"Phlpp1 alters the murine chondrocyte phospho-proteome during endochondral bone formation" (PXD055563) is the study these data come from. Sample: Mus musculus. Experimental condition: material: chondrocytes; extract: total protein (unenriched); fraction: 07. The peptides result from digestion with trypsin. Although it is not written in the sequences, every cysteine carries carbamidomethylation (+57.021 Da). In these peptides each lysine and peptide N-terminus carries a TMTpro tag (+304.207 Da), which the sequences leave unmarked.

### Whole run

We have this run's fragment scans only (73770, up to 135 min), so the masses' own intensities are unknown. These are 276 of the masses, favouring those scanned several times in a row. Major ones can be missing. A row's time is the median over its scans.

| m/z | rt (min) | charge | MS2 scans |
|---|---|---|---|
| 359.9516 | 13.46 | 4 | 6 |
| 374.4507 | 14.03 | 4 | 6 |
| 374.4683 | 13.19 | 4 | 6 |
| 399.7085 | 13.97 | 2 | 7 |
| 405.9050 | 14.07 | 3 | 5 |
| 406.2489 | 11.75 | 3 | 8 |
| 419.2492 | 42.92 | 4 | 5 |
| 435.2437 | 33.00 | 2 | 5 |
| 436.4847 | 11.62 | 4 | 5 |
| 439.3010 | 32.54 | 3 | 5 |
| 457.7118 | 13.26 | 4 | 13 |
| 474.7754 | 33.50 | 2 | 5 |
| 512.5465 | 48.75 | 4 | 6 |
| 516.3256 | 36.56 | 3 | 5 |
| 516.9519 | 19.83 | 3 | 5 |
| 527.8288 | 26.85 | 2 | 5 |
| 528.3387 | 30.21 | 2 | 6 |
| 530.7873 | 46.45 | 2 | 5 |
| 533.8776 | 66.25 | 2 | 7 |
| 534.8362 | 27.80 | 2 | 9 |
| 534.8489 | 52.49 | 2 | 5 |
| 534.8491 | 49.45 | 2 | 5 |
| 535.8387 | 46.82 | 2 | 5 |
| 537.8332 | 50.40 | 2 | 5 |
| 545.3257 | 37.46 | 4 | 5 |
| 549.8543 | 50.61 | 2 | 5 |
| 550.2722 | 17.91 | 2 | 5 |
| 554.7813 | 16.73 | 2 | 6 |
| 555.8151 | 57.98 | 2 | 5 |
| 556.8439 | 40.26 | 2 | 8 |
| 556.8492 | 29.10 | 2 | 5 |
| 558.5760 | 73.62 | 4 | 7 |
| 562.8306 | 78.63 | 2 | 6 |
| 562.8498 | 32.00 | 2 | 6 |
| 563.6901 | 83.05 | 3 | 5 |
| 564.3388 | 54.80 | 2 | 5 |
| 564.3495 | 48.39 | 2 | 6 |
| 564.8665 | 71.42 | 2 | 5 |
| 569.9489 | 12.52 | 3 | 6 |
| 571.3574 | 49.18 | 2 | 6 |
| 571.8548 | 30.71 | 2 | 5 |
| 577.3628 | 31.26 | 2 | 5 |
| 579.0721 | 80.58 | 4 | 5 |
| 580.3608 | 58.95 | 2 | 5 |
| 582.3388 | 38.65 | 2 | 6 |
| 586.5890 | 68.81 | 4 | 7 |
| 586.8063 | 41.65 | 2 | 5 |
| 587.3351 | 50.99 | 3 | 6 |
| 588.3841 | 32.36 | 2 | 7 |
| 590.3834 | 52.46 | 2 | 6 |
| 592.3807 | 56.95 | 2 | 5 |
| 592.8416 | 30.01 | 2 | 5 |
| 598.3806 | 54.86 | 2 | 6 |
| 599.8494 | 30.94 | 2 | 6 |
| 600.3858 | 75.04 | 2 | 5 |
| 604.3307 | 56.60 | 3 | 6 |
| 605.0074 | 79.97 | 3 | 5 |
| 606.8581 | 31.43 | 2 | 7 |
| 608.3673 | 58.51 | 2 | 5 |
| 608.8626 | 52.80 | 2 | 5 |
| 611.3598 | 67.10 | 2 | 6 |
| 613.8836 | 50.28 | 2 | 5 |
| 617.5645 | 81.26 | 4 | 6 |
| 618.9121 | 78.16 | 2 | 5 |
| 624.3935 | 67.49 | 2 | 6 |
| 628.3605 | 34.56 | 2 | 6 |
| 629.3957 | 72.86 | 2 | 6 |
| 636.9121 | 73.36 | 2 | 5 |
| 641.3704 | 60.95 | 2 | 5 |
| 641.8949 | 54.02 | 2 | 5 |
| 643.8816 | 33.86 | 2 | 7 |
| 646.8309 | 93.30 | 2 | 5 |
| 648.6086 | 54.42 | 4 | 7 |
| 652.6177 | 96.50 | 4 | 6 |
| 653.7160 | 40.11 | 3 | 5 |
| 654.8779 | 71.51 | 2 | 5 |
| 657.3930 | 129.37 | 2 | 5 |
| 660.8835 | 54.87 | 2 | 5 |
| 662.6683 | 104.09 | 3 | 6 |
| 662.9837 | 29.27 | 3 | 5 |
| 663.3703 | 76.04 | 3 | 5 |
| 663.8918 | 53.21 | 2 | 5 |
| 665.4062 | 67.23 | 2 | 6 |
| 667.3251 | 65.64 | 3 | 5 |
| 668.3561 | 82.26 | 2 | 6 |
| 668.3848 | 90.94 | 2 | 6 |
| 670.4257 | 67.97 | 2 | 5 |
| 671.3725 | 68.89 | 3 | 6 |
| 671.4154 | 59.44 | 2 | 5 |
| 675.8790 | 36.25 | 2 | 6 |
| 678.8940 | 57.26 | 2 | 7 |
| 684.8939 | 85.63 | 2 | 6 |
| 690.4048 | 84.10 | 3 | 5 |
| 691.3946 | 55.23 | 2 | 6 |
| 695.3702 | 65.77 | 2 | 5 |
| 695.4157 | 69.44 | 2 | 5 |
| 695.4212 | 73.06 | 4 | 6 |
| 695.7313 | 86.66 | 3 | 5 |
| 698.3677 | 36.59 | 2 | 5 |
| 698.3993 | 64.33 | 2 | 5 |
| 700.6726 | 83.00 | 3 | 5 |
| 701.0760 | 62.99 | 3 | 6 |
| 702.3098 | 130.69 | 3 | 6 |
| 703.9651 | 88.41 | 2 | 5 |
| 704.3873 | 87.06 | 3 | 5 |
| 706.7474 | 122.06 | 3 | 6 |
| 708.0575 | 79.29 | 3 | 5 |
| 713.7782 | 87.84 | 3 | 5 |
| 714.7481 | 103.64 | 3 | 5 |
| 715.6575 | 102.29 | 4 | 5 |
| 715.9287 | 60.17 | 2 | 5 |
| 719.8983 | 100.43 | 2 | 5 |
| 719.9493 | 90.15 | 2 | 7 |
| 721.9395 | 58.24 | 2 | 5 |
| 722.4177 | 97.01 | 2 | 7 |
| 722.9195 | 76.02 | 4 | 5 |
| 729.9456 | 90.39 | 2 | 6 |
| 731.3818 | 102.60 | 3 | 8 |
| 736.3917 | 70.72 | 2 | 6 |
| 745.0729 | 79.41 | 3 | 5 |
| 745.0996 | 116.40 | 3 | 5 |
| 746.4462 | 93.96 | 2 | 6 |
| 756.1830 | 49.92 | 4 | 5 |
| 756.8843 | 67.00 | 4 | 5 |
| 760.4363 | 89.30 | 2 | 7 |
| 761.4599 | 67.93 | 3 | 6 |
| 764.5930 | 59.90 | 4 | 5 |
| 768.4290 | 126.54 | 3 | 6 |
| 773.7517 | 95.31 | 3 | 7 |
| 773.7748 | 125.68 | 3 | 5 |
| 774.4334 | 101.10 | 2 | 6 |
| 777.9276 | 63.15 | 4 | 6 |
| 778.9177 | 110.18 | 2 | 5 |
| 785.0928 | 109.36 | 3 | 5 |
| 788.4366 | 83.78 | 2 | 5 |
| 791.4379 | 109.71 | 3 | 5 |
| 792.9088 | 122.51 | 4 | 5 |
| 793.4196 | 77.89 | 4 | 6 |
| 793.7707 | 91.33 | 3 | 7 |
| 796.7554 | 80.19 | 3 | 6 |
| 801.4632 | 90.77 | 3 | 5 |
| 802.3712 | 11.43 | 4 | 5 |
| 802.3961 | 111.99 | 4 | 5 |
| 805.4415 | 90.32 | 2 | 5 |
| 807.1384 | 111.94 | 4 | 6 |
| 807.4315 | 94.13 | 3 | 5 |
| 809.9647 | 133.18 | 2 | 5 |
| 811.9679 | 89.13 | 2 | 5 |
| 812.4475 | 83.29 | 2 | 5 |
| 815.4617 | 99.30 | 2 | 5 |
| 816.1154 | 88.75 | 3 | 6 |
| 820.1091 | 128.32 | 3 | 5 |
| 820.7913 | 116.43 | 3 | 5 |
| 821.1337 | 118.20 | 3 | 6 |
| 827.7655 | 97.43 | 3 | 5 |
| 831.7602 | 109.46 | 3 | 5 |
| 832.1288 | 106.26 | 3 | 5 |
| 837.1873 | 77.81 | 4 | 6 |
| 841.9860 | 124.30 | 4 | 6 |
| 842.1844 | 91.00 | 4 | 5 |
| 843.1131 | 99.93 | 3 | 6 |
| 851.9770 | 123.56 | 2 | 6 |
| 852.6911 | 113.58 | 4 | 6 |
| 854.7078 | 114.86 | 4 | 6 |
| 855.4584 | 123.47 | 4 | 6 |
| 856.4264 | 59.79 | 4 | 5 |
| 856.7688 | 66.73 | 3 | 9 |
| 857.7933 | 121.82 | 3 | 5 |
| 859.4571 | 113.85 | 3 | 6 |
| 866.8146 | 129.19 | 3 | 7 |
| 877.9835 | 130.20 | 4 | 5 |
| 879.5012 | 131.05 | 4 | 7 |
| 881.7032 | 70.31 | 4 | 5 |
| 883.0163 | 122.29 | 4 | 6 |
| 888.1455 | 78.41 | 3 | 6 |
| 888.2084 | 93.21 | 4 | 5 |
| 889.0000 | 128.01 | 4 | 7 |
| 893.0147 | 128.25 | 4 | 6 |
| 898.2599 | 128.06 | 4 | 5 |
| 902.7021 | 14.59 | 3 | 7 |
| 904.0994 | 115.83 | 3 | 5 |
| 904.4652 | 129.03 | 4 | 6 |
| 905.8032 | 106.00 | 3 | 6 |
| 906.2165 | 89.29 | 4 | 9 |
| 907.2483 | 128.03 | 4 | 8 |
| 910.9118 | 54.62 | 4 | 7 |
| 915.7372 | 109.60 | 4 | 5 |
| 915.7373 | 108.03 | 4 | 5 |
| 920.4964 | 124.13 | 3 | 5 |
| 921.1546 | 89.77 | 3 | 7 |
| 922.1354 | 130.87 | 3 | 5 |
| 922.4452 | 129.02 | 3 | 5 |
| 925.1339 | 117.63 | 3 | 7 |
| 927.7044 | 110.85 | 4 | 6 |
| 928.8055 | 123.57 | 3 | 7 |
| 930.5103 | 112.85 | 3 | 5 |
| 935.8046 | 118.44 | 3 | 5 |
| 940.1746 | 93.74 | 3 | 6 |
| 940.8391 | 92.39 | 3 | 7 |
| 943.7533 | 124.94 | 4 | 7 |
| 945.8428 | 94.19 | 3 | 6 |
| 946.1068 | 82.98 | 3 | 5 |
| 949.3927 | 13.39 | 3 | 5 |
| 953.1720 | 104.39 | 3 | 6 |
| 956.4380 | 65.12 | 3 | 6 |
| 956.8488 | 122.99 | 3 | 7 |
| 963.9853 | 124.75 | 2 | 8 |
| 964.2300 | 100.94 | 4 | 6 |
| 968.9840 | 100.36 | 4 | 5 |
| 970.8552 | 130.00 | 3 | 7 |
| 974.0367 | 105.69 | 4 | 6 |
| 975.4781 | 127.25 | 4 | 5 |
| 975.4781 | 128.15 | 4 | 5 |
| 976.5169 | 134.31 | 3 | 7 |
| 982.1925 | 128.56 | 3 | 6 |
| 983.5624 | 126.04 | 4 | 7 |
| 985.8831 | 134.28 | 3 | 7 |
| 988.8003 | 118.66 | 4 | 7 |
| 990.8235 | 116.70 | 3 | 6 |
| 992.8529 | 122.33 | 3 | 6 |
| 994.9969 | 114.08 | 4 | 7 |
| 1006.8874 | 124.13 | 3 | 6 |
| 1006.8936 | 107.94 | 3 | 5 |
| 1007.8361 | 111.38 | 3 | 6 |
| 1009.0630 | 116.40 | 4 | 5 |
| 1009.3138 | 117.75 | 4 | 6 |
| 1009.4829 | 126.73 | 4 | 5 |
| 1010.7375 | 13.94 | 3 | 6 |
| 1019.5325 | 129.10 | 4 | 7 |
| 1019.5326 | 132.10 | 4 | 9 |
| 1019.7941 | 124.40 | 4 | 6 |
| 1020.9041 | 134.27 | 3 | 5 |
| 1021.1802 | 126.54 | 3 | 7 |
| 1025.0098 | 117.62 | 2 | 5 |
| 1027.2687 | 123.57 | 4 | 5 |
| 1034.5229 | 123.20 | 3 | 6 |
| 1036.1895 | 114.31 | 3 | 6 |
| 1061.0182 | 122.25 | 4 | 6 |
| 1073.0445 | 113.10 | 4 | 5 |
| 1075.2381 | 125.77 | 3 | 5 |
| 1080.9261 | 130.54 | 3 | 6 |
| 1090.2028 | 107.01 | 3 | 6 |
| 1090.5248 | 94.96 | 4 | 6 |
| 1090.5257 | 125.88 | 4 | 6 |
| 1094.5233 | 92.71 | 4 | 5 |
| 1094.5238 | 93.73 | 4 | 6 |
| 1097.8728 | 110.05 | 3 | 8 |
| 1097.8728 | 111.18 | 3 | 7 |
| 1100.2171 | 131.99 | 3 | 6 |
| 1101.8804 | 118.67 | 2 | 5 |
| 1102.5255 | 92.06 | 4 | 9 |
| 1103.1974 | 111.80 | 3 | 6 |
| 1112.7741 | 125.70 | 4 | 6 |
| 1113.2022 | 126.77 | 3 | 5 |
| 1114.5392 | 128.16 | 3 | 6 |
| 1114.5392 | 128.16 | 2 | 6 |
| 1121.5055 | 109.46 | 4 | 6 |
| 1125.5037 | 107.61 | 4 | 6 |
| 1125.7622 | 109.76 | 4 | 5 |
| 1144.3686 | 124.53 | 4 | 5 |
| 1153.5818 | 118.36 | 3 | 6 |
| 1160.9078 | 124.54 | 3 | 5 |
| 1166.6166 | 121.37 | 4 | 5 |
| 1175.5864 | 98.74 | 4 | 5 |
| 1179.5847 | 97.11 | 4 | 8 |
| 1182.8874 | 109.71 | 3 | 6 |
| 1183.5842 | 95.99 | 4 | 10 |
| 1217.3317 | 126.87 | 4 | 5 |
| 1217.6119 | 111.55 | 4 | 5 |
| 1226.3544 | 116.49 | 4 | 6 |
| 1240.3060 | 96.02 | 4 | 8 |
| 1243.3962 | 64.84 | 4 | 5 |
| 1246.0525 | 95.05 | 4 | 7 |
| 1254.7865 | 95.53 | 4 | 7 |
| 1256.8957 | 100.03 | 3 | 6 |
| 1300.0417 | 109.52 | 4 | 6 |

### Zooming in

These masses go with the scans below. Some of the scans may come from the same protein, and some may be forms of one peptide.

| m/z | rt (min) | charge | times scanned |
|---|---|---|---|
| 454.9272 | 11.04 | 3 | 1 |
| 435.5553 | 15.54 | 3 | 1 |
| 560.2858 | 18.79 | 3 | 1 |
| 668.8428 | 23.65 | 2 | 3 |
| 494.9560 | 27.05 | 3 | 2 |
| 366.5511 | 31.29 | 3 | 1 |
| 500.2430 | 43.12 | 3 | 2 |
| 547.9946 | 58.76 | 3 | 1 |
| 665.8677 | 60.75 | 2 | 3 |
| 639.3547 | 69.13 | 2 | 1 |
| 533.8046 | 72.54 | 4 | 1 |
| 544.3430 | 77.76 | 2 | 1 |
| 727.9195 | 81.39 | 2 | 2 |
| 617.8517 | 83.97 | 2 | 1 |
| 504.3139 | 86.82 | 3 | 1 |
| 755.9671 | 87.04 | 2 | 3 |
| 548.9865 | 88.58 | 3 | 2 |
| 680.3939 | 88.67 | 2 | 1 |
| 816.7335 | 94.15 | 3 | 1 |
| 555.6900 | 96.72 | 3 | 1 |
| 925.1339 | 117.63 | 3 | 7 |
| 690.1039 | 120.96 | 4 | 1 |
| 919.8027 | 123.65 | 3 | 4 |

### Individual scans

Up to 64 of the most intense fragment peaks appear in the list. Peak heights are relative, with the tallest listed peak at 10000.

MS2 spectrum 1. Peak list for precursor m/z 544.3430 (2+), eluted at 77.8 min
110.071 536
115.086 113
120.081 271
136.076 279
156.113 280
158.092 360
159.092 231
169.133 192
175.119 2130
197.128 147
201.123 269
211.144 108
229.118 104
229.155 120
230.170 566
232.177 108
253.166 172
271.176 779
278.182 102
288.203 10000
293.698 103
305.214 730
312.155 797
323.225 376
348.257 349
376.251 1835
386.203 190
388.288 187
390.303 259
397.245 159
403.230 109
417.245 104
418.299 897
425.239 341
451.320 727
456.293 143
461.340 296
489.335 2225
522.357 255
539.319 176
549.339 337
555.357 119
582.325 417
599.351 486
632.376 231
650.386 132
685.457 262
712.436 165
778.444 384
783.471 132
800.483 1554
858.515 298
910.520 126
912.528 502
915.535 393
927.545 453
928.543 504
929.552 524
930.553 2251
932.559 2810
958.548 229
What each peak is:
288.203 → y2
489.335 → b2
175.119 → y1
376.251 → b1
800.483 → b5
312.155 → int PVD
271.176 → y2-NH3
305.214 → whole tag
599.351 → y5
582.325 → y5-NH3
158.092 → y1-NH3
348.257 → a1
425.239 → int LPVD
461.340 → a2
201.123 → int DL-CO
685.457 → b4
169.133 → int PV-CO
386.203 → y3-NH3
712.436 → y6
197.128 → int PV
403.230 → y3
211.144 → int LP
229.118 → int DL
Candidates: {"ALPVDLR": "90%"}

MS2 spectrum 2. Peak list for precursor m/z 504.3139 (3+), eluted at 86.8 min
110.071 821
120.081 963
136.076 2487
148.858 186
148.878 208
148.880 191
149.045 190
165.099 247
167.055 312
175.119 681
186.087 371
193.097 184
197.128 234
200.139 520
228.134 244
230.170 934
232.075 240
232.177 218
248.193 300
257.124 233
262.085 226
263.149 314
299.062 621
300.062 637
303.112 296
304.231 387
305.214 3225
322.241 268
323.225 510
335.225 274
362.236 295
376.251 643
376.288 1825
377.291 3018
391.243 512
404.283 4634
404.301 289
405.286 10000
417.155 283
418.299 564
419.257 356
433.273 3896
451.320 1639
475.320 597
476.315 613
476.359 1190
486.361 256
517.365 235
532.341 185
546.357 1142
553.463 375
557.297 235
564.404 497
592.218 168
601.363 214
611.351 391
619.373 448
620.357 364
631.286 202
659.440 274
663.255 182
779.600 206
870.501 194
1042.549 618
What each peak is:
305.214 → whole tag
451.320 → y1
546.357 → b3
475.320 → b2
611.351 → y2
362.236 → b1
659.440 → b4
Candidates: {"GIALQLCK": "90%"}

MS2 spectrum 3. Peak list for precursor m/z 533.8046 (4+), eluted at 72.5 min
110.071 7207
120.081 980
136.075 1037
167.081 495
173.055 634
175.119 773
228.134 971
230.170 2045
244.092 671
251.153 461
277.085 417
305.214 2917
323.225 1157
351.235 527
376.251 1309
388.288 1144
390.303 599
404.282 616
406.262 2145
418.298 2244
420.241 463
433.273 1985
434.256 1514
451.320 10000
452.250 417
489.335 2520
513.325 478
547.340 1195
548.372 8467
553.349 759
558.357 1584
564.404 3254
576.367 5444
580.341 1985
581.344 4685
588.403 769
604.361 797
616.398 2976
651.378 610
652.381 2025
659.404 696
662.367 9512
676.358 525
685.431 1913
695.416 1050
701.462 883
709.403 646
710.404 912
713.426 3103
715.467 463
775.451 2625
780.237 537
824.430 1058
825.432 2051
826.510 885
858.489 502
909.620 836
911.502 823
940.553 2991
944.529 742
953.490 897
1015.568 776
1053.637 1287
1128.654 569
What each peak is:
451.320 → y1
548.372 → a3
110.071 → imm. H
576.367 → b3
564.404 → y2
713.426 → b4
940.553 → b6
305.214 → whole tag
489.335 → b2
418.298 → b1
685.431 → a4
558.357 → b3-H2O
1053.637 → b7
695.416 → b4-H2O
228.134 → int LN
826.510 → b5
701.462 → y3
1015.568 → y6-CH4SO
944.529 → y5-CH4SO
390.303 → a1
1128.654 → y7-CH4SO
351.235 → y3++
Candidates: {"LASHLNLAM[+15.9949]CHLK": "99%"}

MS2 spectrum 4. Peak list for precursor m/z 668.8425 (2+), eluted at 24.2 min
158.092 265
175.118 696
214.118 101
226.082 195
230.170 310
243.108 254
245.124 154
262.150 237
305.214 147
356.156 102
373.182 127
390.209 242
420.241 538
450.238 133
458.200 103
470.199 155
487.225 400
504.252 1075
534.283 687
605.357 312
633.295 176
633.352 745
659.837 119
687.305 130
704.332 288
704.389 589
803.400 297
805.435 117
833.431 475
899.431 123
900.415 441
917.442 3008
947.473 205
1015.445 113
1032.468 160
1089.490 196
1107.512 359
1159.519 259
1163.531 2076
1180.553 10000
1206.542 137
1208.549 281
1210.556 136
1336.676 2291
What each peak is:
917.442 → y8
1336.676 → parent
504.252 → y4
633.352 → b3
175.118 → y1
534.283 → b2
704.389 → b4
420.241 → b1
833.431 → b5
900.415 → y8-NH3
487.225 → y4-NH3
605.357 → a3
803.400 → y7
704.332 → y6
158.092 → y1-NH3
390.209 → y3
262.150 → y2
947.473 → b6
633.295 → y5
245.124 → y2-NH3
305.214 → whole tag
687.305 → y6-NH3
373.182 → y3-NH3
899.431 → y8-H2O
659.837 → parent-H2O++
805.435 → a5
Candidates: {"N[+0.9840]NVAENQSR": "99%"}

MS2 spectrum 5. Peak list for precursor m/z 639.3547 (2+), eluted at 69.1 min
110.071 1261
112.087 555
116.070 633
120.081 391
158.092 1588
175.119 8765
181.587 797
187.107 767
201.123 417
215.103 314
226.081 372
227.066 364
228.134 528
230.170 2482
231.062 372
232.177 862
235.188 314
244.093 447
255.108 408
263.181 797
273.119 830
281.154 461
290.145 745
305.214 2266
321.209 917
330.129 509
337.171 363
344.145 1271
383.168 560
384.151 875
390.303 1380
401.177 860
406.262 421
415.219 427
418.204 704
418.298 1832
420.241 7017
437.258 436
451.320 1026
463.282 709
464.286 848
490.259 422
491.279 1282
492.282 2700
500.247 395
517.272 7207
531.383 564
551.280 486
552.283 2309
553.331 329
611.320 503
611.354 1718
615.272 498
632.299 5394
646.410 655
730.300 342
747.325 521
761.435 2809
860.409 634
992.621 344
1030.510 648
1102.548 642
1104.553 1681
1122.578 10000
What each peak is: nothing assigned
Candidates: unassigned

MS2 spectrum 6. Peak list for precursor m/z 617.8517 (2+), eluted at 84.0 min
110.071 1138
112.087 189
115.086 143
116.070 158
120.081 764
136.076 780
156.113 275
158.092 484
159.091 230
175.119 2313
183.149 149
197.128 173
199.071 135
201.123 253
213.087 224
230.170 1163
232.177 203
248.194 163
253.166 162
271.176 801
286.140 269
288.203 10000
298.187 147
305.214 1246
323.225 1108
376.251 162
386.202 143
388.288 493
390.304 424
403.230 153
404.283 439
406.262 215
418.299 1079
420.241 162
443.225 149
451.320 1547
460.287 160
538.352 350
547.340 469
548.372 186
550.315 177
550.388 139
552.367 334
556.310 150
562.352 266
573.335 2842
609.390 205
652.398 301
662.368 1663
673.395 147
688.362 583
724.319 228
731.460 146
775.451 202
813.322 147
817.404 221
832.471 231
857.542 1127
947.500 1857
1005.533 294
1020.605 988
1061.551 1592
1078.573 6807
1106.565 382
What each peak is:
288.203 → y2
573.335 → y5
175.119 → y1
947.500 → b6
662.368 → b3
305.214 → whole tag
418.299 → b1
271.176 → y2-NH3
688.362 → y6
158.092 → y1-NH3
547.340 → b2
390.304 → a1
286.140 → int DLG
832.471 → b5
817.404 → y7
775.451 → b4
112.087 → imm. R-NH3
403.230 → y3
556.310 → y5-NH3
443.225 → y4-NH3
386.202 → y3-NH3
Candidates: {"LEDLGDLR": "99%"}

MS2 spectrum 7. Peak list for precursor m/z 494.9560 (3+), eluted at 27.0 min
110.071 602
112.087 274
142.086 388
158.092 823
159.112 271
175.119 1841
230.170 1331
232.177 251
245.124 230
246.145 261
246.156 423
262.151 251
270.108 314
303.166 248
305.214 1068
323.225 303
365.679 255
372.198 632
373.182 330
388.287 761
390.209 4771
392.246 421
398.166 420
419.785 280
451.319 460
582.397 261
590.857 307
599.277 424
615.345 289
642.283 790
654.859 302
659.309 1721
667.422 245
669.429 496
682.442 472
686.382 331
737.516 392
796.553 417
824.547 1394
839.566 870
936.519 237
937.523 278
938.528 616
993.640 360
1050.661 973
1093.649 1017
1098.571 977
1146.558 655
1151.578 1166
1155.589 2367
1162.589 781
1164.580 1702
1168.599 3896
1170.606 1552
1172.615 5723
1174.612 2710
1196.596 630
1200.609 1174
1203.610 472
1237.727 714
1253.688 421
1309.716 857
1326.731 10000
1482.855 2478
What each peak is:
390.209 → y3
1482.855 → parent
175.119 → y1
659.309 → y6
824.547 → b2
305.214 → whole tag
1093.649 → b5
158.092 → y1-NH3
642.283 → y6-NH3
372.198 → y3-H2O
392.246 → b1
398.166 → int PGDQ
796.553 → a2
373.182 → y3-NH3
270.108 → int PGD
112.087 → imm. R-NH3
262.151 → y2
245.124 → y2-NH3
Candidates: {"SKPGDQSR": "99%"}

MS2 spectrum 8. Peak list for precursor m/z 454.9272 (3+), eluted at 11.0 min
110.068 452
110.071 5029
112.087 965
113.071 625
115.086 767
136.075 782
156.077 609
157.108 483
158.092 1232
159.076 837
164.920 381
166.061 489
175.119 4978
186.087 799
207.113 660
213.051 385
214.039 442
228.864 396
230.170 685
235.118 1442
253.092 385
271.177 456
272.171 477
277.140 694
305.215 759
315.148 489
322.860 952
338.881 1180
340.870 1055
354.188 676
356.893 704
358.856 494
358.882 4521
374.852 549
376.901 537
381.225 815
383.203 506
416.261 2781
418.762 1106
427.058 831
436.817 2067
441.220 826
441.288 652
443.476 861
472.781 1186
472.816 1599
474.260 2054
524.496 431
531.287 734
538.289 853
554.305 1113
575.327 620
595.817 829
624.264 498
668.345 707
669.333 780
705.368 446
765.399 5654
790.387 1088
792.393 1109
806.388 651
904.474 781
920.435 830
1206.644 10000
What each peak is:
765.399 → y6
110.071 → imm. H
175.119 → y1
416.261 → y3
474.260 → b5++
158.092 → y1-NH3
112.087 → imm. R-NH3
538.289 → b6++
904.474 → y7-NH3
305.215 → whole tag
531.287 → y4
668.345 → y5
383.203 → y6++
157.108 → y1-H2O
271.177 → y2-NH3
Candidates: {"HRPHDQLR": "99%"}

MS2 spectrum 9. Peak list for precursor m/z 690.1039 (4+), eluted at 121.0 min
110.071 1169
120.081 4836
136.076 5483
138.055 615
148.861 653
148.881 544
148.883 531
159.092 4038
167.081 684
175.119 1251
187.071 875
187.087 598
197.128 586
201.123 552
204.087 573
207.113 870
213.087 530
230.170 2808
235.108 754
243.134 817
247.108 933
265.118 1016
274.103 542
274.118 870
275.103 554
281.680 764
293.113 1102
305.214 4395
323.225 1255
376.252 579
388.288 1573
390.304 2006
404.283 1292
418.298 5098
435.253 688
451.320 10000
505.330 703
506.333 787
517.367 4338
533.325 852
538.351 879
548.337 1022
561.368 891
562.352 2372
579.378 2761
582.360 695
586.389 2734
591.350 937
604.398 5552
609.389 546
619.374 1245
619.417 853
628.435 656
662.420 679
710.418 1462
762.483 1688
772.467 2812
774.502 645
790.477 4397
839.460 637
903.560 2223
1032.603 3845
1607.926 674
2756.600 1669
What each peak is:
451.320 → y1
604.398 → b3
136.076 → imm. Y
418.298 → b1
120.081 → imm. F
790.477 → b4
305.214 → whole tag
517.367 → b2
159.092 → imm. W
1032.603 → b6
772.467 → b4-H2O
579.378 → y2
586.389 → b3-H2O
562.352 → y2-NH3
903.560 → b5
390.304 → a1
762.483 → a4
710.418 → y3
293.113 → int EY
265.118 → int EY-CO
561.368 → y2-H2O
187.071 → int GE
274.118 → int SW
207.113 → int SF-CO
243.134 → int LE
281.680 → y2-NH3++
235.108 → int SF
839.460 → y4
275.103 → int EY-H2O
274.103 → int SGE
Candidates: {"IVSWLEYESSFSGEEMQK": "99%"}

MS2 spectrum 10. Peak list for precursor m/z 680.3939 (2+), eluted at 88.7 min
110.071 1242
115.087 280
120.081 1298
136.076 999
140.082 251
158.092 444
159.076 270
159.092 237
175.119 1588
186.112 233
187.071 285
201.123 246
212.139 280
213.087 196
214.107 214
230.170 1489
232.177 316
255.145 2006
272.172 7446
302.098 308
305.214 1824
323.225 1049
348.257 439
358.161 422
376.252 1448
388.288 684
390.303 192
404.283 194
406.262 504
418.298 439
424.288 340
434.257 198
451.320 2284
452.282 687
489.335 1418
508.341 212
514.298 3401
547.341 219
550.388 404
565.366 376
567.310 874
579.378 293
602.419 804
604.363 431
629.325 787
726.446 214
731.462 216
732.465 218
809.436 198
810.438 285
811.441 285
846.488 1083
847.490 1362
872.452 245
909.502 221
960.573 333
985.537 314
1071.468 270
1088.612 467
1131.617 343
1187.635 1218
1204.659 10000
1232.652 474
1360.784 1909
What each peak is:
272.172 → y2
514.298 → y4
255.145 → y2-NH3
305.214 → whole tag
175.119 → y1
376.252 → b1
489.335 → b2
846.488 → b5
602.419 → b3
629.325 → y5
1088.612 → b7
158.092 → y1-NH3
348.257 → a1
358.161 → int IED
731.462 → b4
Candidates: {"AIIEDLEPR": "99%"}

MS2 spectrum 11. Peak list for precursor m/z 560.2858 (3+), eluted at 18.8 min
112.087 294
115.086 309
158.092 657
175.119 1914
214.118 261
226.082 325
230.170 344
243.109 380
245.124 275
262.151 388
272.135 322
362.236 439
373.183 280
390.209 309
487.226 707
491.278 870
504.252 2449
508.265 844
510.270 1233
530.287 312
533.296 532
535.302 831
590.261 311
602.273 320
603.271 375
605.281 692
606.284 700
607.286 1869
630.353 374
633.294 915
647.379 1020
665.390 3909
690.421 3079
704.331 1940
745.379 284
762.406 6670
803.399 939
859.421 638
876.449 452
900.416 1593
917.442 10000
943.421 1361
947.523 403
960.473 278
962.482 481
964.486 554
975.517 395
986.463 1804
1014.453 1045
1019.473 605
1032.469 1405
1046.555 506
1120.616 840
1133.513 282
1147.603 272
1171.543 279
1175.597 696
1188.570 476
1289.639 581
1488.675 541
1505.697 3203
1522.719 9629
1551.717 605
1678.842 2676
Against scan 4, the neutral mass is about 342.17 Da heavier. Recurring here: scan 4's y1, y2, y3, y4, y5, y6, y7 and y8. Moved by the same mass: scan 4's b1 to 762.406 (b4 here), b2 to 876.449 (b5 here), b3 to 975.517 (b6 here), b4 to 1046.555 (b7 here), b5 to 1175.597 (b8 here).
What each peak is:
917.442 → y8
762.406 → b4
1678.842 → parent
504.252 → y4
704.331 → y6
175.119 → y1
900.416 → y8-NH3
1032.469 → y9
1014.453 → y9-H2O
647.379 → b3
803.399 → y7
633.294 → y5
491.278 → b2
487.226 → y4-NH3
1175.597 → b8
158.092 → y1-NH3
859.421 → b5-NH3
1289.639 → b9
1046.555 → b7
1188.570 → y10
876.449 → b5
362.236 → b1
947.523 → a6
975.517 → b6
262.151 → y2
243.109 → int NQ
630.353 → b3-NH3
272.135 → int RN[+0.9840]
390.209 → y3
112.087 → imm. R-NH3
745.379 → b4-NH3
373.183 → y3-NH3
1171.543 → y10-NH3
245.124 → y2-NH3
1147.603 → a8
214.118 → int NV
Candidates: {"GERN[+0.9840]NVAENQSR": "99%"}

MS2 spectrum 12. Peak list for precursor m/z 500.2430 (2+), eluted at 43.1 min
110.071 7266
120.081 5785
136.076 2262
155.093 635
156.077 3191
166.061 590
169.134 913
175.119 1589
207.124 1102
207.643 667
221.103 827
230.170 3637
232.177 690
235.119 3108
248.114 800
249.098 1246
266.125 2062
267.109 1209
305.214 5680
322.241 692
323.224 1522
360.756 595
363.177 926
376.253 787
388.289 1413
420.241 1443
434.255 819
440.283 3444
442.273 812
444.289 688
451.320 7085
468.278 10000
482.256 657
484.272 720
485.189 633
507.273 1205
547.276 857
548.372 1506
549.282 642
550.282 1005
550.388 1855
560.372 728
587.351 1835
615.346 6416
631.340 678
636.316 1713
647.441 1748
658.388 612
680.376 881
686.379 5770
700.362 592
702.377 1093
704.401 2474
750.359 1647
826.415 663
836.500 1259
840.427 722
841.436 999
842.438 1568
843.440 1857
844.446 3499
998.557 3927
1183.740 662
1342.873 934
What each peak is: nothing assigned
Candidates: unassigned

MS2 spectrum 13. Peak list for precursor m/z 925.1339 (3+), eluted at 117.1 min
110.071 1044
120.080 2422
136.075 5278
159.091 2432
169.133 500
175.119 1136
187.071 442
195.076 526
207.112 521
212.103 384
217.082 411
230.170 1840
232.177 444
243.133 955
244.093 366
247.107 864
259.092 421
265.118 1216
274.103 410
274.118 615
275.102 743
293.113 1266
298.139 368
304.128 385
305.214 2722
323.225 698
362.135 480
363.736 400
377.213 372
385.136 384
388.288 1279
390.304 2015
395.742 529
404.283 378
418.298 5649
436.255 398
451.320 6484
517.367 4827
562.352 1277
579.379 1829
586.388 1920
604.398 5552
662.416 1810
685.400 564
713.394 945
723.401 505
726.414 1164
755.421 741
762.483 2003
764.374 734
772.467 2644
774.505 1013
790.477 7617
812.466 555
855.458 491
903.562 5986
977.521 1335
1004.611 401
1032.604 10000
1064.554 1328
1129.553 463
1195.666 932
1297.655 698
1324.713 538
Compared with scan 9, this peptide measures about 15.99 Da heavier. The peaks in common include that scan's b1, b2, b3, b4, b5, b6, y1 and y2. Shifted by that mass: that scan's y3 to 726.414, y4 to 855.458.
What each peak is:
1032.604 → b6
790.477 → b4
451.320 → y1
903.562 → b5
418.298 → b1
604.398 → b3
136.075 → imm. Y
517.367 → b2
305.214 → whole tag
772.467 → b4-H2O
159.091 → imm. W
120.080 → imm. F
390.304 → a1
762.483 → a4
586.388 → b3-H2O
579.379 → y2
662.416 → y3-CH4SO
977.521 → y6-CH4SO
1064.554 → y7-CH4SO
562.352 → y2-NH3
293.113 → int EY
265.118 → int EY-CO
726.414 → y3
243.133 → int LE
1195.666 → b7
275.102 → int EY-H2O
274.118 → int SW
1324.713 → b8
855.458 → y4
187.071 → int GE
259.092 → int EE
217.082 → int ES
274.103 → int SGE
1004.611 → a6
Candidates: {"IVSWLEYESSFSGEEM[+15.9949]QK": "99%"}

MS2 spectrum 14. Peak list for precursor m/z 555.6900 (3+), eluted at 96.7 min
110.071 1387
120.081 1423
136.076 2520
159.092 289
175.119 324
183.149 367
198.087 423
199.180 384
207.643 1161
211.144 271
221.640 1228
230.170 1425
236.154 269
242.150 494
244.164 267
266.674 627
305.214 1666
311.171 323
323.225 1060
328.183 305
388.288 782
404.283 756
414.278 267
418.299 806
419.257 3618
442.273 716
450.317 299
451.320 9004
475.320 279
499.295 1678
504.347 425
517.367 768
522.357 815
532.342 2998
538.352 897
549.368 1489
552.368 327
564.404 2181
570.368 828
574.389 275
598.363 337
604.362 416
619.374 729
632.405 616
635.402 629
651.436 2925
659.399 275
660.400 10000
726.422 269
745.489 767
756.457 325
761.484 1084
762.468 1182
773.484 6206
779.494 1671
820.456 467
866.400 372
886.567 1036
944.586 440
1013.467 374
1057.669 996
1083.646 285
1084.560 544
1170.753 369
What each peak is:
660.400 → b3
451.320 → y1
773.484 → b4
419.257 → b1
532.342 → b2
651.436 → y3
564.404 → y2
779.494 → y4
305.214 → whole tag
762.468 → y4-NH3
761.484 → y4-H2O
886.567 → b5
745.489 → a4
632.405 → a3
242.150 → int LQ
504.347 → a2
756.457 → b4-NH3
1083.646 → b7-H2O
Candidates: {"NLQLIQSIK": "99%"}

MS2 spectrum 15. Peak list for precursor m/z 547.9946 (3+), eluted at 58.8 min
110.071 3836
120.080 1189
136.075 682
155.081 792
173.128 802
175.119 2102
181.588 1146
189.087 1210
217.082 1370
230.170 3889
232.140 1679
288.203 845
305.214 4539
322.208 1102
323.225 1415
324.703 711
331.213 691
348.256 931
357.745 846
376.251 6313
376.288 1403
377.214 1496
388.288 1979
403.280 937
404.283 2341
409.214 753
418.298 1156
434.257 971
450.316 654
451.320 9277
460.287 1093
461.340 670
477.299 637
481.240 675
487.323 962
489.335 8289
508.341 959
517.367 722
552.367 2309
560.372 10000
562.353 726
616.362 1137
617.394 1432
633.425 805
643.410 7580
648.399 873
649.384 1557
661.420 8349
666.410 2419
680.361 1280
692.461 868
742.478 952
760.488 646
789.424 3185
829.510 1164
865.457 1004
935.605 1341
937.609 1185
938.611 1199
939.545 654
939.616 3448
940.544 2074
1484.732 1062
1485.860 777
What each peak is:
560.372 → b3
451.320 → y1
661.420 → b4
489.335 → b2
643.410 → b4-H2O
376.251 → b1
305.214 → whole tag
666.410 → y3
552.367 → y2
649.384 → y3-NH3
217.082 → int SE
189.087 → int SE-CO
829.510 → b6-H2O
865.457 → y5-NH3
742.478 → b5-H2O
348.256 → a1
648.399 → y3-H2O
633.425 → a4
324.703 → y3-H2O++
461.340 → a2
760.488 → b5
Candidates: {"AIATVSENTK": "99%"}

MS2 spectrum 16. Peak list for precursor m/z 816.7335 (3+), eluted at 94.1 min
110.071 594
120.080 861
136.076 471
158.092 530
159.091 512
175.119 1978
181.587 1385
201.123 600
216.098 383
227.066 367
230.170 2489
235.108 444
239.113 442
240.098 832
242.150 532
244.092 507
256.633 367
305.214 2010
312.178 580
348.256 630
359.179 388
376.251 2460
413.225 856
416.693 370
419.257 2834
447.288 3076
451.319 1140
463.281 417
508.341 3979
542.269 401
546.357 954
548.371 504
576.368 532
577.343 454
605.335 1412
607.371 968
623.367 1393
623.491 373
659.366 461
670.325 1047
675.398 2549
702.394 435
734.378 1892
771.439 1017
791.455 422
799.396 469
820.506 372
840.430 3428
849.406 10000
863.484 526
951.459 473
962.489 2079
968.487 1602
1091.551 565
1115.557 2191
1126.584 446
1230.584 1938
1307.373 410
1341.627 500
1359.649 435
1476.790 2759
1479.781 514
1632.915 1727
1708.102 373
What each peak is:
849.406 → b4
840.430 → y7
419.257 → b1
1115.557 → y9
962.489 → b5
305.214 → whole tag
175.119 → y1
1230.584 → y10
734.378 → b3
968.487 → y8
605.335 → b2
670.325 → y5
120.080 → imm. F
413.225 → y3
110.071 → imm. H
312.178 → y2
242.150 → int LQ
158.092 → y1-NH3
159.091 → imm. W
244.092 → int QD
1341.627 → y11-NH3
951.459 → y8-NH3
577.343 → a2
239.113 → int TH
542.269 → y4
216.098 → int QD-CO
Candidates: {"NWEDLQQDFQGIQETHR": "99%"}

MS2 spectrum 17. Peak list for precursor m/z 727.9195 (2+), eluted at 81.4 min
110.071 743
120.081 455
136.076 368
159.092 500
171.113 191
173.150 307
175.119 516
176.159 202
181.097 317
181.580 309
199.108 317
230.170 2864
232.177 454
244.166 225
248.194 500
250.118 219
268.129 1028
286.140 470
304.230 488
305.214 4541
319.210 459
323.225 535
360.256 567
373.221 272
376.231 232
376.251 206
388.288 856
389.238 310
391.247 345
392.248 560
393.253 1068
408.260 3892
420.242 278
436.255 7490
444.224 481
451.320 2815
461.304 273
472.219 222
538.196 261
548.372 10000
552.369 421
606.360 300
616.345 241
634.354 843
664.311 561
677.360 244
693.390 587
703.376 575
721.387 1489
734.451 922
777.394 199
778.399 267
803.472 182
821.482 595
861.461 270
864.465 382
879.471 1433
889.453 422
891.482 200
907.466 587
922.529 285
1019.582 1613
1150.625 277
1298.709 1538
What each peak is:
548.372 → y2
436.255 → b1
305.214 → whole tag
408.260 → a1
451.320 → y1
1019.582 → y6
721.387 → b4
879.471 → a5
268.129 → int PTS-H2O
734.451 → y3
634.354 → b3
821.482 → y4
693.390 → a4
907.466 → b5
703.376 → b4-H2O
159.092 → imm. W
286.140 → int PTS
889.453 → b5-H2O
181.097 → int PT-H2O
199.108 → int PT
606.360 → a3
922.529 → y5
616.345 → b3-H2O
472.219 → int PTSW
171.113 → int PT-CO
803.472 → y4-H2O
Candidates: {"MPTSWPK": "99%"}

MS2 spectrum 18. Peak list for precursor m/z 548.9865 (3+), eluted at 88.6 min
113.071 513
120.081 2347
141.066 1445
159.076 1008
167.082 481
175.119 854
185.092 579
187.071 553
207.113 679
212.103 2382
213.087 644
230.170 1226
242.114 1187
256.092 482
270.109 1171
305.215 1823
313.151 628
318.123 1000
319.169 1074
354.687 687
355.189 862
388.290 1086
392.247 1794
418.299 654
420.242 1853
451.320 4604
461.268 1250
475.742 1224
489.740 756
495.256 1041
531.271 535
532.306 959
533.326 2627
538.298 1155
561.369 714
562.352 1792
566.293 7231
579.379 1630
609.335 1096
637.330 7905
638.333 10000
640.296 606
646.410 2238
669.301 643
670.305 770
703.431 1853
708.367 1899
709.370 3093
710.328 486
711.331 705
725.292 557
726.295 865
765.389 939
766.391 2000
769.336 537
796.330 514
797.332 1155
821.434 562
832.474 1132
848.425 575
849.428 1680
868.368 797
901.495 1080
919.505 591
What each peak is:
451.320 → y1
533.326 → b2
120.081 → imm. F
646.410 → b3
420.242 → b1
703.431 → b4
305.215 → whole tag
392.247 → a1
562.352 → y2-NH3
579.379 → y2
832.474 → b5
901.495 → b6-H2O
561.369 → y2-H2O
919.505 → b6
Candidates: {"DLLGESFQK": "99%"}

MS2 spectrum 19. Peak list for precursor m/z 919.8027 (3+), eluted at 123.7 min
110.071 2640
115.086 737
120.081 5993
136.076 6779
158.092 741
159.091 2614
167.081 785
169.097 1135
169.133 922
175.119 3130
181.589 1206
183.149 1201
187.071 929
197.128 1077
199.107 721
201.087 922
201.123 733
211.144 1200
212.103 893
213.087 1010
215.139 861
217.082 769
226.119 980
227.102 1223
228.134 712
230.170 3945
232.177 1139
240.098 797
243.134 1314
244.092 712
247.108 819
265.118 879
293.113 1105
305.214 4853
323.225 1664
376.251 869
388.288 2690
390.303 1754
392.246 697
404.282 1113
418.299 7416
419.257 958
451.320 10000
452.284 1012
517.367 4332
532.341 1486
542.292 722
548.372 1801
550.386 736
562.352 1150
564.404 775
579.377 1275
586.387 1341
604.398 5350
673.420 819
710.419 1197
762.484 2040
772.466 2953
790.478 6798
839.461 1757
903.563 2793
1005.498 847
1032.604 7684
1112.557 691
Same neutral mass as scan 9, in a different charge state, but 3 min later. Shared peaks include that scan's b3, b4, b5, b6, y1, y2, y3 and y4.
What each peak is:
451.320 → y1
1032.604 → b6
418.299 → b1
790.478 → b4
136.076 → imm. Y
120.081 → imm. F
604.398 → b3
305.214 → whole tag
517.367 → b2
772.466 → b4-H2O
903.563 → b5
159.091 → imm. W
762.484 → a4
839.461 → y4
390.303 → a1
586.387 → b3-H2O
243.134 → int LE
579.377 → y2
710.419 → y3
562.352 → y2-NH3
293.113 → int EY
187.071 → int GE
265.118 → int EY-CO
215.139 → int LE-CO
217.082 → int ES
1112.557 → y7
Candidates: {"IVSWLEYESSFSGEEMQK": "99%"}

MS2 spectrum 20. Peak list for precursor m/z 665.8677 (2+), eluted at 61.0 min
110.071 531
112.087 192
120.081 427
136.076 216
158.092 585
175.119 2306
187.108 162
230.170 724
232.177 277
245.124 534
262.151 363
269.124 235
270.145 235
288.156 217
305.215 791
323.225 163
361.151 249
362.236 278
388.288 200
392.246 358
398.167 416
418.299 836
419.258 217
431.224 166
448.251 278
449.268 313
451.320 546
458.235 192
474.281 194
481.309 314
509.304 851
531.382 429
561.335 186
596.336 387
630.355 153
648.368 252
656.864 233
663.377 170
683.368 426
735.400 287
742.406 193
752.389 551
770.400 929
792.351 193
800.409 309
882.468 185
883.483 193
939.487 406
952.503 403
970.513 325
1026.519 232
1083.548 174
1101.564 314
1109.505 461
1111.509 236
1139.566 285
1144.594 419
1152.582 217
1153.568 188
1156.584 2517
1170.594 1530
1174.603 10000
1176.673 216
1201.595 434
What each peak is:
175.119 → y1
770.400 → b5
305.215 → whole tag
158.092 → y1-NH3
752.389 → b5-H2O
245.124 → y2-NH3
120.081 → imm. F
683.368 → b4
939.487 → y9
952.503 → b7-H2O
596.336 → b3
262.151 → y2
392.246 → b1
970.513 → b7
449.268 → b2
735.400 → y7
448.251 → y4
648.368 → y6
270.145 → int SSI-H2O
656.864 → parent-H2O++
288.156 → int SSI
742.406 → a5
883.483 → b6
112.087 → imm. R-NH3
561.335 → y5
882.468 → y8
431.224 → y4-NH3
630.355 → y6-H2O
Candidates: {"SGFSSISVSR": "99%"}

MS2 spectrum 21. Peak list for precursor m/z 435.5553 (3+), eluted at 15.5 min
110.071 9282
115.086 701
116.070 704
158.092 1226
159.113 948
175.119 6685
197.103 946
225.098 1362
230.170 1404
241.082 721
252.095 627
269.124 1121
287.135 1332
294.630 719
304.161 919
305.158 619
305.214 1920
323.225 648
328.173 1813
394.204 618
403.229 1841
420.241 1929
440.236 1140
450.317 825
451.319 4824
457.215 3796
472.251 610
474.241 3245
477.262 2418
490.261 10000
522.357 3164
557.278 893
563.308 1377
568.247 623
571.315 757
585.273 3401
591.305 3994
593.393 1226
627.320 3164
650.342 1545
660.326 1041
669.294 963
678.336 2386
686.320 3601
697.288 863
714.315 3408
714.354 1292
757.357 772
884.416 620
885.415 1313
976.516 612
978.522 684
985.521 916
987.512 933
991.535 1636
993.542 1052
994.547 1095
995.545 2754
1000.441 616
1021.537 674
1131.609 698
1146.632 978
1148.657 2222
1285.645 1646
What each peak is:
490.261 → y4
110.071 → imm. H
175.119 → y1
591.305 → b3
627.320 → y5
477.262 → b2
678.336 → b4
420.241 → b1
305.214 → whole tag
403.229 → y3
650.342 → a4
563.308 → a3
225.098 → int SH
287.135 → y2-NH3
885.415 → y8
714.354 → y6
158.092 → y1-NH3
660.326 → b4-H2O
197.103 → int SH-CO
304.161 → y2
884.416 → b6-H2O
305.158 → y5-H2O++
472.251 → y4-H2O
Candidates: {"DGNSHSVER": "99%"}

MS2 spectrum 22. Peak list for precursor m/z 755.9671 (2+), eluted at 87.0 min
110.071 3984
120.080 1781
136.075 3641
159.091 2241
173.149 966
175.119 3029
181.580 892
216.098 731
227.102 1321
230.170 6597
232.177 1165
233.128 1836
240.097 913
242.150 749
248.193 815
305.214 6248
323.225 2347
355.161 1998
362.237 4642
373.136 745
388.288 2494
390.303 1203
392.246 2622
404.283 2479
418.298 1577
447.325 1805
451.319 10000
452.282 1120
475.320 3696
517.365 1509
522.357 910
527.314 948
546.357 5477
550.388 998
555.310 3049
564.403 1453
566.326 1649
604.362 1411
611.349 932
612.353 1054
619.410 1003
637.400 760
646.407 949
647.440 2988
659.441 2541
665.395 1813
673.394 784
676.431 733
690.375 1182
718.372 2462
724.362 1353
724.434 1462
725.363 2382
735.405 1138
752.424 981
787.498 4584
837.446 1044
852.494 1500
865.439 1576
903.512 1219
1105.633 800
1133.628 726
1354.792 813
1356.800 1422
Same neutral mass as scan 2, at another charge and at about the same time. Recurring here: scan 2's b1, b2, b3, b4, y1 and y2.
What each peak is:
451.319 → y1
305.214 → whole tag
546.357 → b3
362.237 → b1
787.498 → b5
475.320 → b2
659.441 → b4
447.325 → a2
852.494 → y4
724.434 → y3
611.349 → y2
Candidates: {"GIALQLCK": "99%"}

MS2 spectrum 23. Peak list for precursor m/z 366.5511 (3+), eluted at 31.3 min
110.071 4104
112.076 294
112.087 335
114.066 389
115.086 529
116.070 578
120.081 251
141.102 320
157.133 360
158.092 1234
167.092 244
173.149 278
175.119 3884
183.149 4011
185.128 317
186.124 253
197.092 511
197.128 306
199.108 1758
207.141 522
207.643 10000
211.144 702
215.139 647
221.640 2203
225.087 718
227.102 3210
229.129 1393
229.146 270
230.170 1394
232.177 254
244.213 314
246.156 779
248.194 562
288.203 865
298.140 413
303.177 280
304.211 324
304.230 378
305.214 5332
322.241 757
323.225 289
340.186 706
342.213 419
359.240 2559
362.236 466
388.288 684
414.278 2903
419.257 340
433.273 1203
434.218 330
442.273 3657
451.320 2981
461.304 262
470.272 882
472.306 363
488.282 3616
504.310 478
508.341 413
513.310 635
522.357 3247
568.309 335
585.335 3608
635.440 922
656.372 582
What each peak is:
305.214 → whole tag
110.071 → imm. H
175.119 → y1
442.273 → b1
488.282 → y4
585.335 → y5
414.278 → a1
359.240 → y3
221.640 → b1++
229.129 → y2-NH3
158.092 → y1-NH3
470.272 → y4-H2O
246.156 → y2
340.186 → int PEI
513.310 → b2
656.372 → y6
342.213 → y3-NH3
298.140 → int APE
112.087 → imm. R-NH3
568.309 → y5-NH3
Candidates: {"HAPEIAR": "99%"}

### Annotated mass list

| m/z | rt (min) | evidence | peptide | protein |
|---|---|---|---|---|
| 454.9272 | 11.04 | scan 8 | HRPHDQLR | Npr2 |
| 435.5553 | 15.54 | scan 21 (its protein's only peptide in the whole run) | DGNSHSVER | Pbxip1 (rests on one peptide) |
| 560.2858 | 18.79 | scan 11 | GERN[+0.9840]NVAENQSR | Fkbp4 |
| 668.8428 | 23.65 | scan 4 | N[+0.9840]NVAENQSR | Fkbp4 |
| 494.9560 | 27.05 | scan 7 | SKPGDQSR | Lmf2 |
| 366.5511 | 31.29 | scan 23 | HAPEIAR | Npr2 |
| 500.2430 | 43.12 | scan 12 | no label | - |
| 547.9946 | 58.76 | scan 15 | AIATVSENTK | Rabep1 |
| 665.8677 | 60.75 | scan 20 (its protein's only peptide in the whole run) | SGFSSISVSR | KRT6B of Homo sapiens (or a close relative), a contaminant (rests on one peptide) |
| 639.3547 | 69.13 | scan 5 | no label | - |
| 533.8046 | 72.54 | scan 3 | LASHLNLAM[+15.9949]CHLK | Fkbp4 |
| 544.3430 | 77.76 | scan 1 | ALPVDLR | Npr2 (or a close relative) |
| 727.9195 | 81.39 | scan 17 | MPTSWPK | Lmf2 |
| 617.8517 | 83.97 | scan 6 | LEDLGDLR | Hook3 |
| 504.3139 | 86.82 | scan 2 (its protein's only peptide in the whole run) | GIALQLCK | Dhrs1 (rests on one peptide) |
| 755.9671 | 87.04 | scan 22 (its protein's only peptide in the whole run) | GIALQLCK | Dhrs1 (rests on one peptide) |
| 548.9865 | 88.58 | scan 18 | DLLGESFQK | Znf598 |
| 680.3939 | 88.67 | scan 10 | AIIEDLEPR | Hook3 |
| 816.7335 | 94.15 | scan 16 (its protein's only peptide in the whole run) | NWEDLQQDFQGIQETHR | Tmem120a (rests on one peptide) |
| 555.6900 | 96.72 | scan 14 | NLQLIQSIK | Znf598 |
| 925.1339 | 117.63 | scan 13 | IVSWLEYESSFSGEEM[+15.9949]QK | Fkbp4 |
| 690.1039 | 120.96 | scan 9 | IVSWLEYESSFSGEEMQK | Fkbp4 |
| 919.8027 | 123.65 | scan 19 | IVSWLEYESSFSGEEMQK | Fkbp4 |

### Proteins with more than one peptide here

- Scans 1, 8 and 23: 3 peptides of Atrial natriuretic peptide receptor 2 (Npr2, Q6VVW5). These scans cover residues 59-65, 926-932 and 948-955 of its 1047 residues. 1 of the peptides could also come from a close relative.
- Scans 3, 4, 9, 11, 13 and 19: 4 peptides of Peptidyl-prolyl cis-trans isomerase FKBP4 (Fkbp4, P30416). These scans cover residues 296-313, 319-331 and 442-453 of its 458 residues.
- Scans 6 and 10: 2 peptides of Protein Hook homolog 3 (Hook3, Q8BUK6). These scans cover residues 327-334 and 567-575 of its 718 residues.
- Scans 7 and 17: 2 peptides of Lipase maturation factor 2 (Lmf2, Q8C3X8). These scans cover residues 302-308 and 566-573 of its 702 residues.
- Scans 14 and 18: 2 peptides of E3 ubiquitin-protein ligase ZNF598 (Znf598, Q80YR4). These scans cover residues 761-769 and 805-813 of its 908 residues.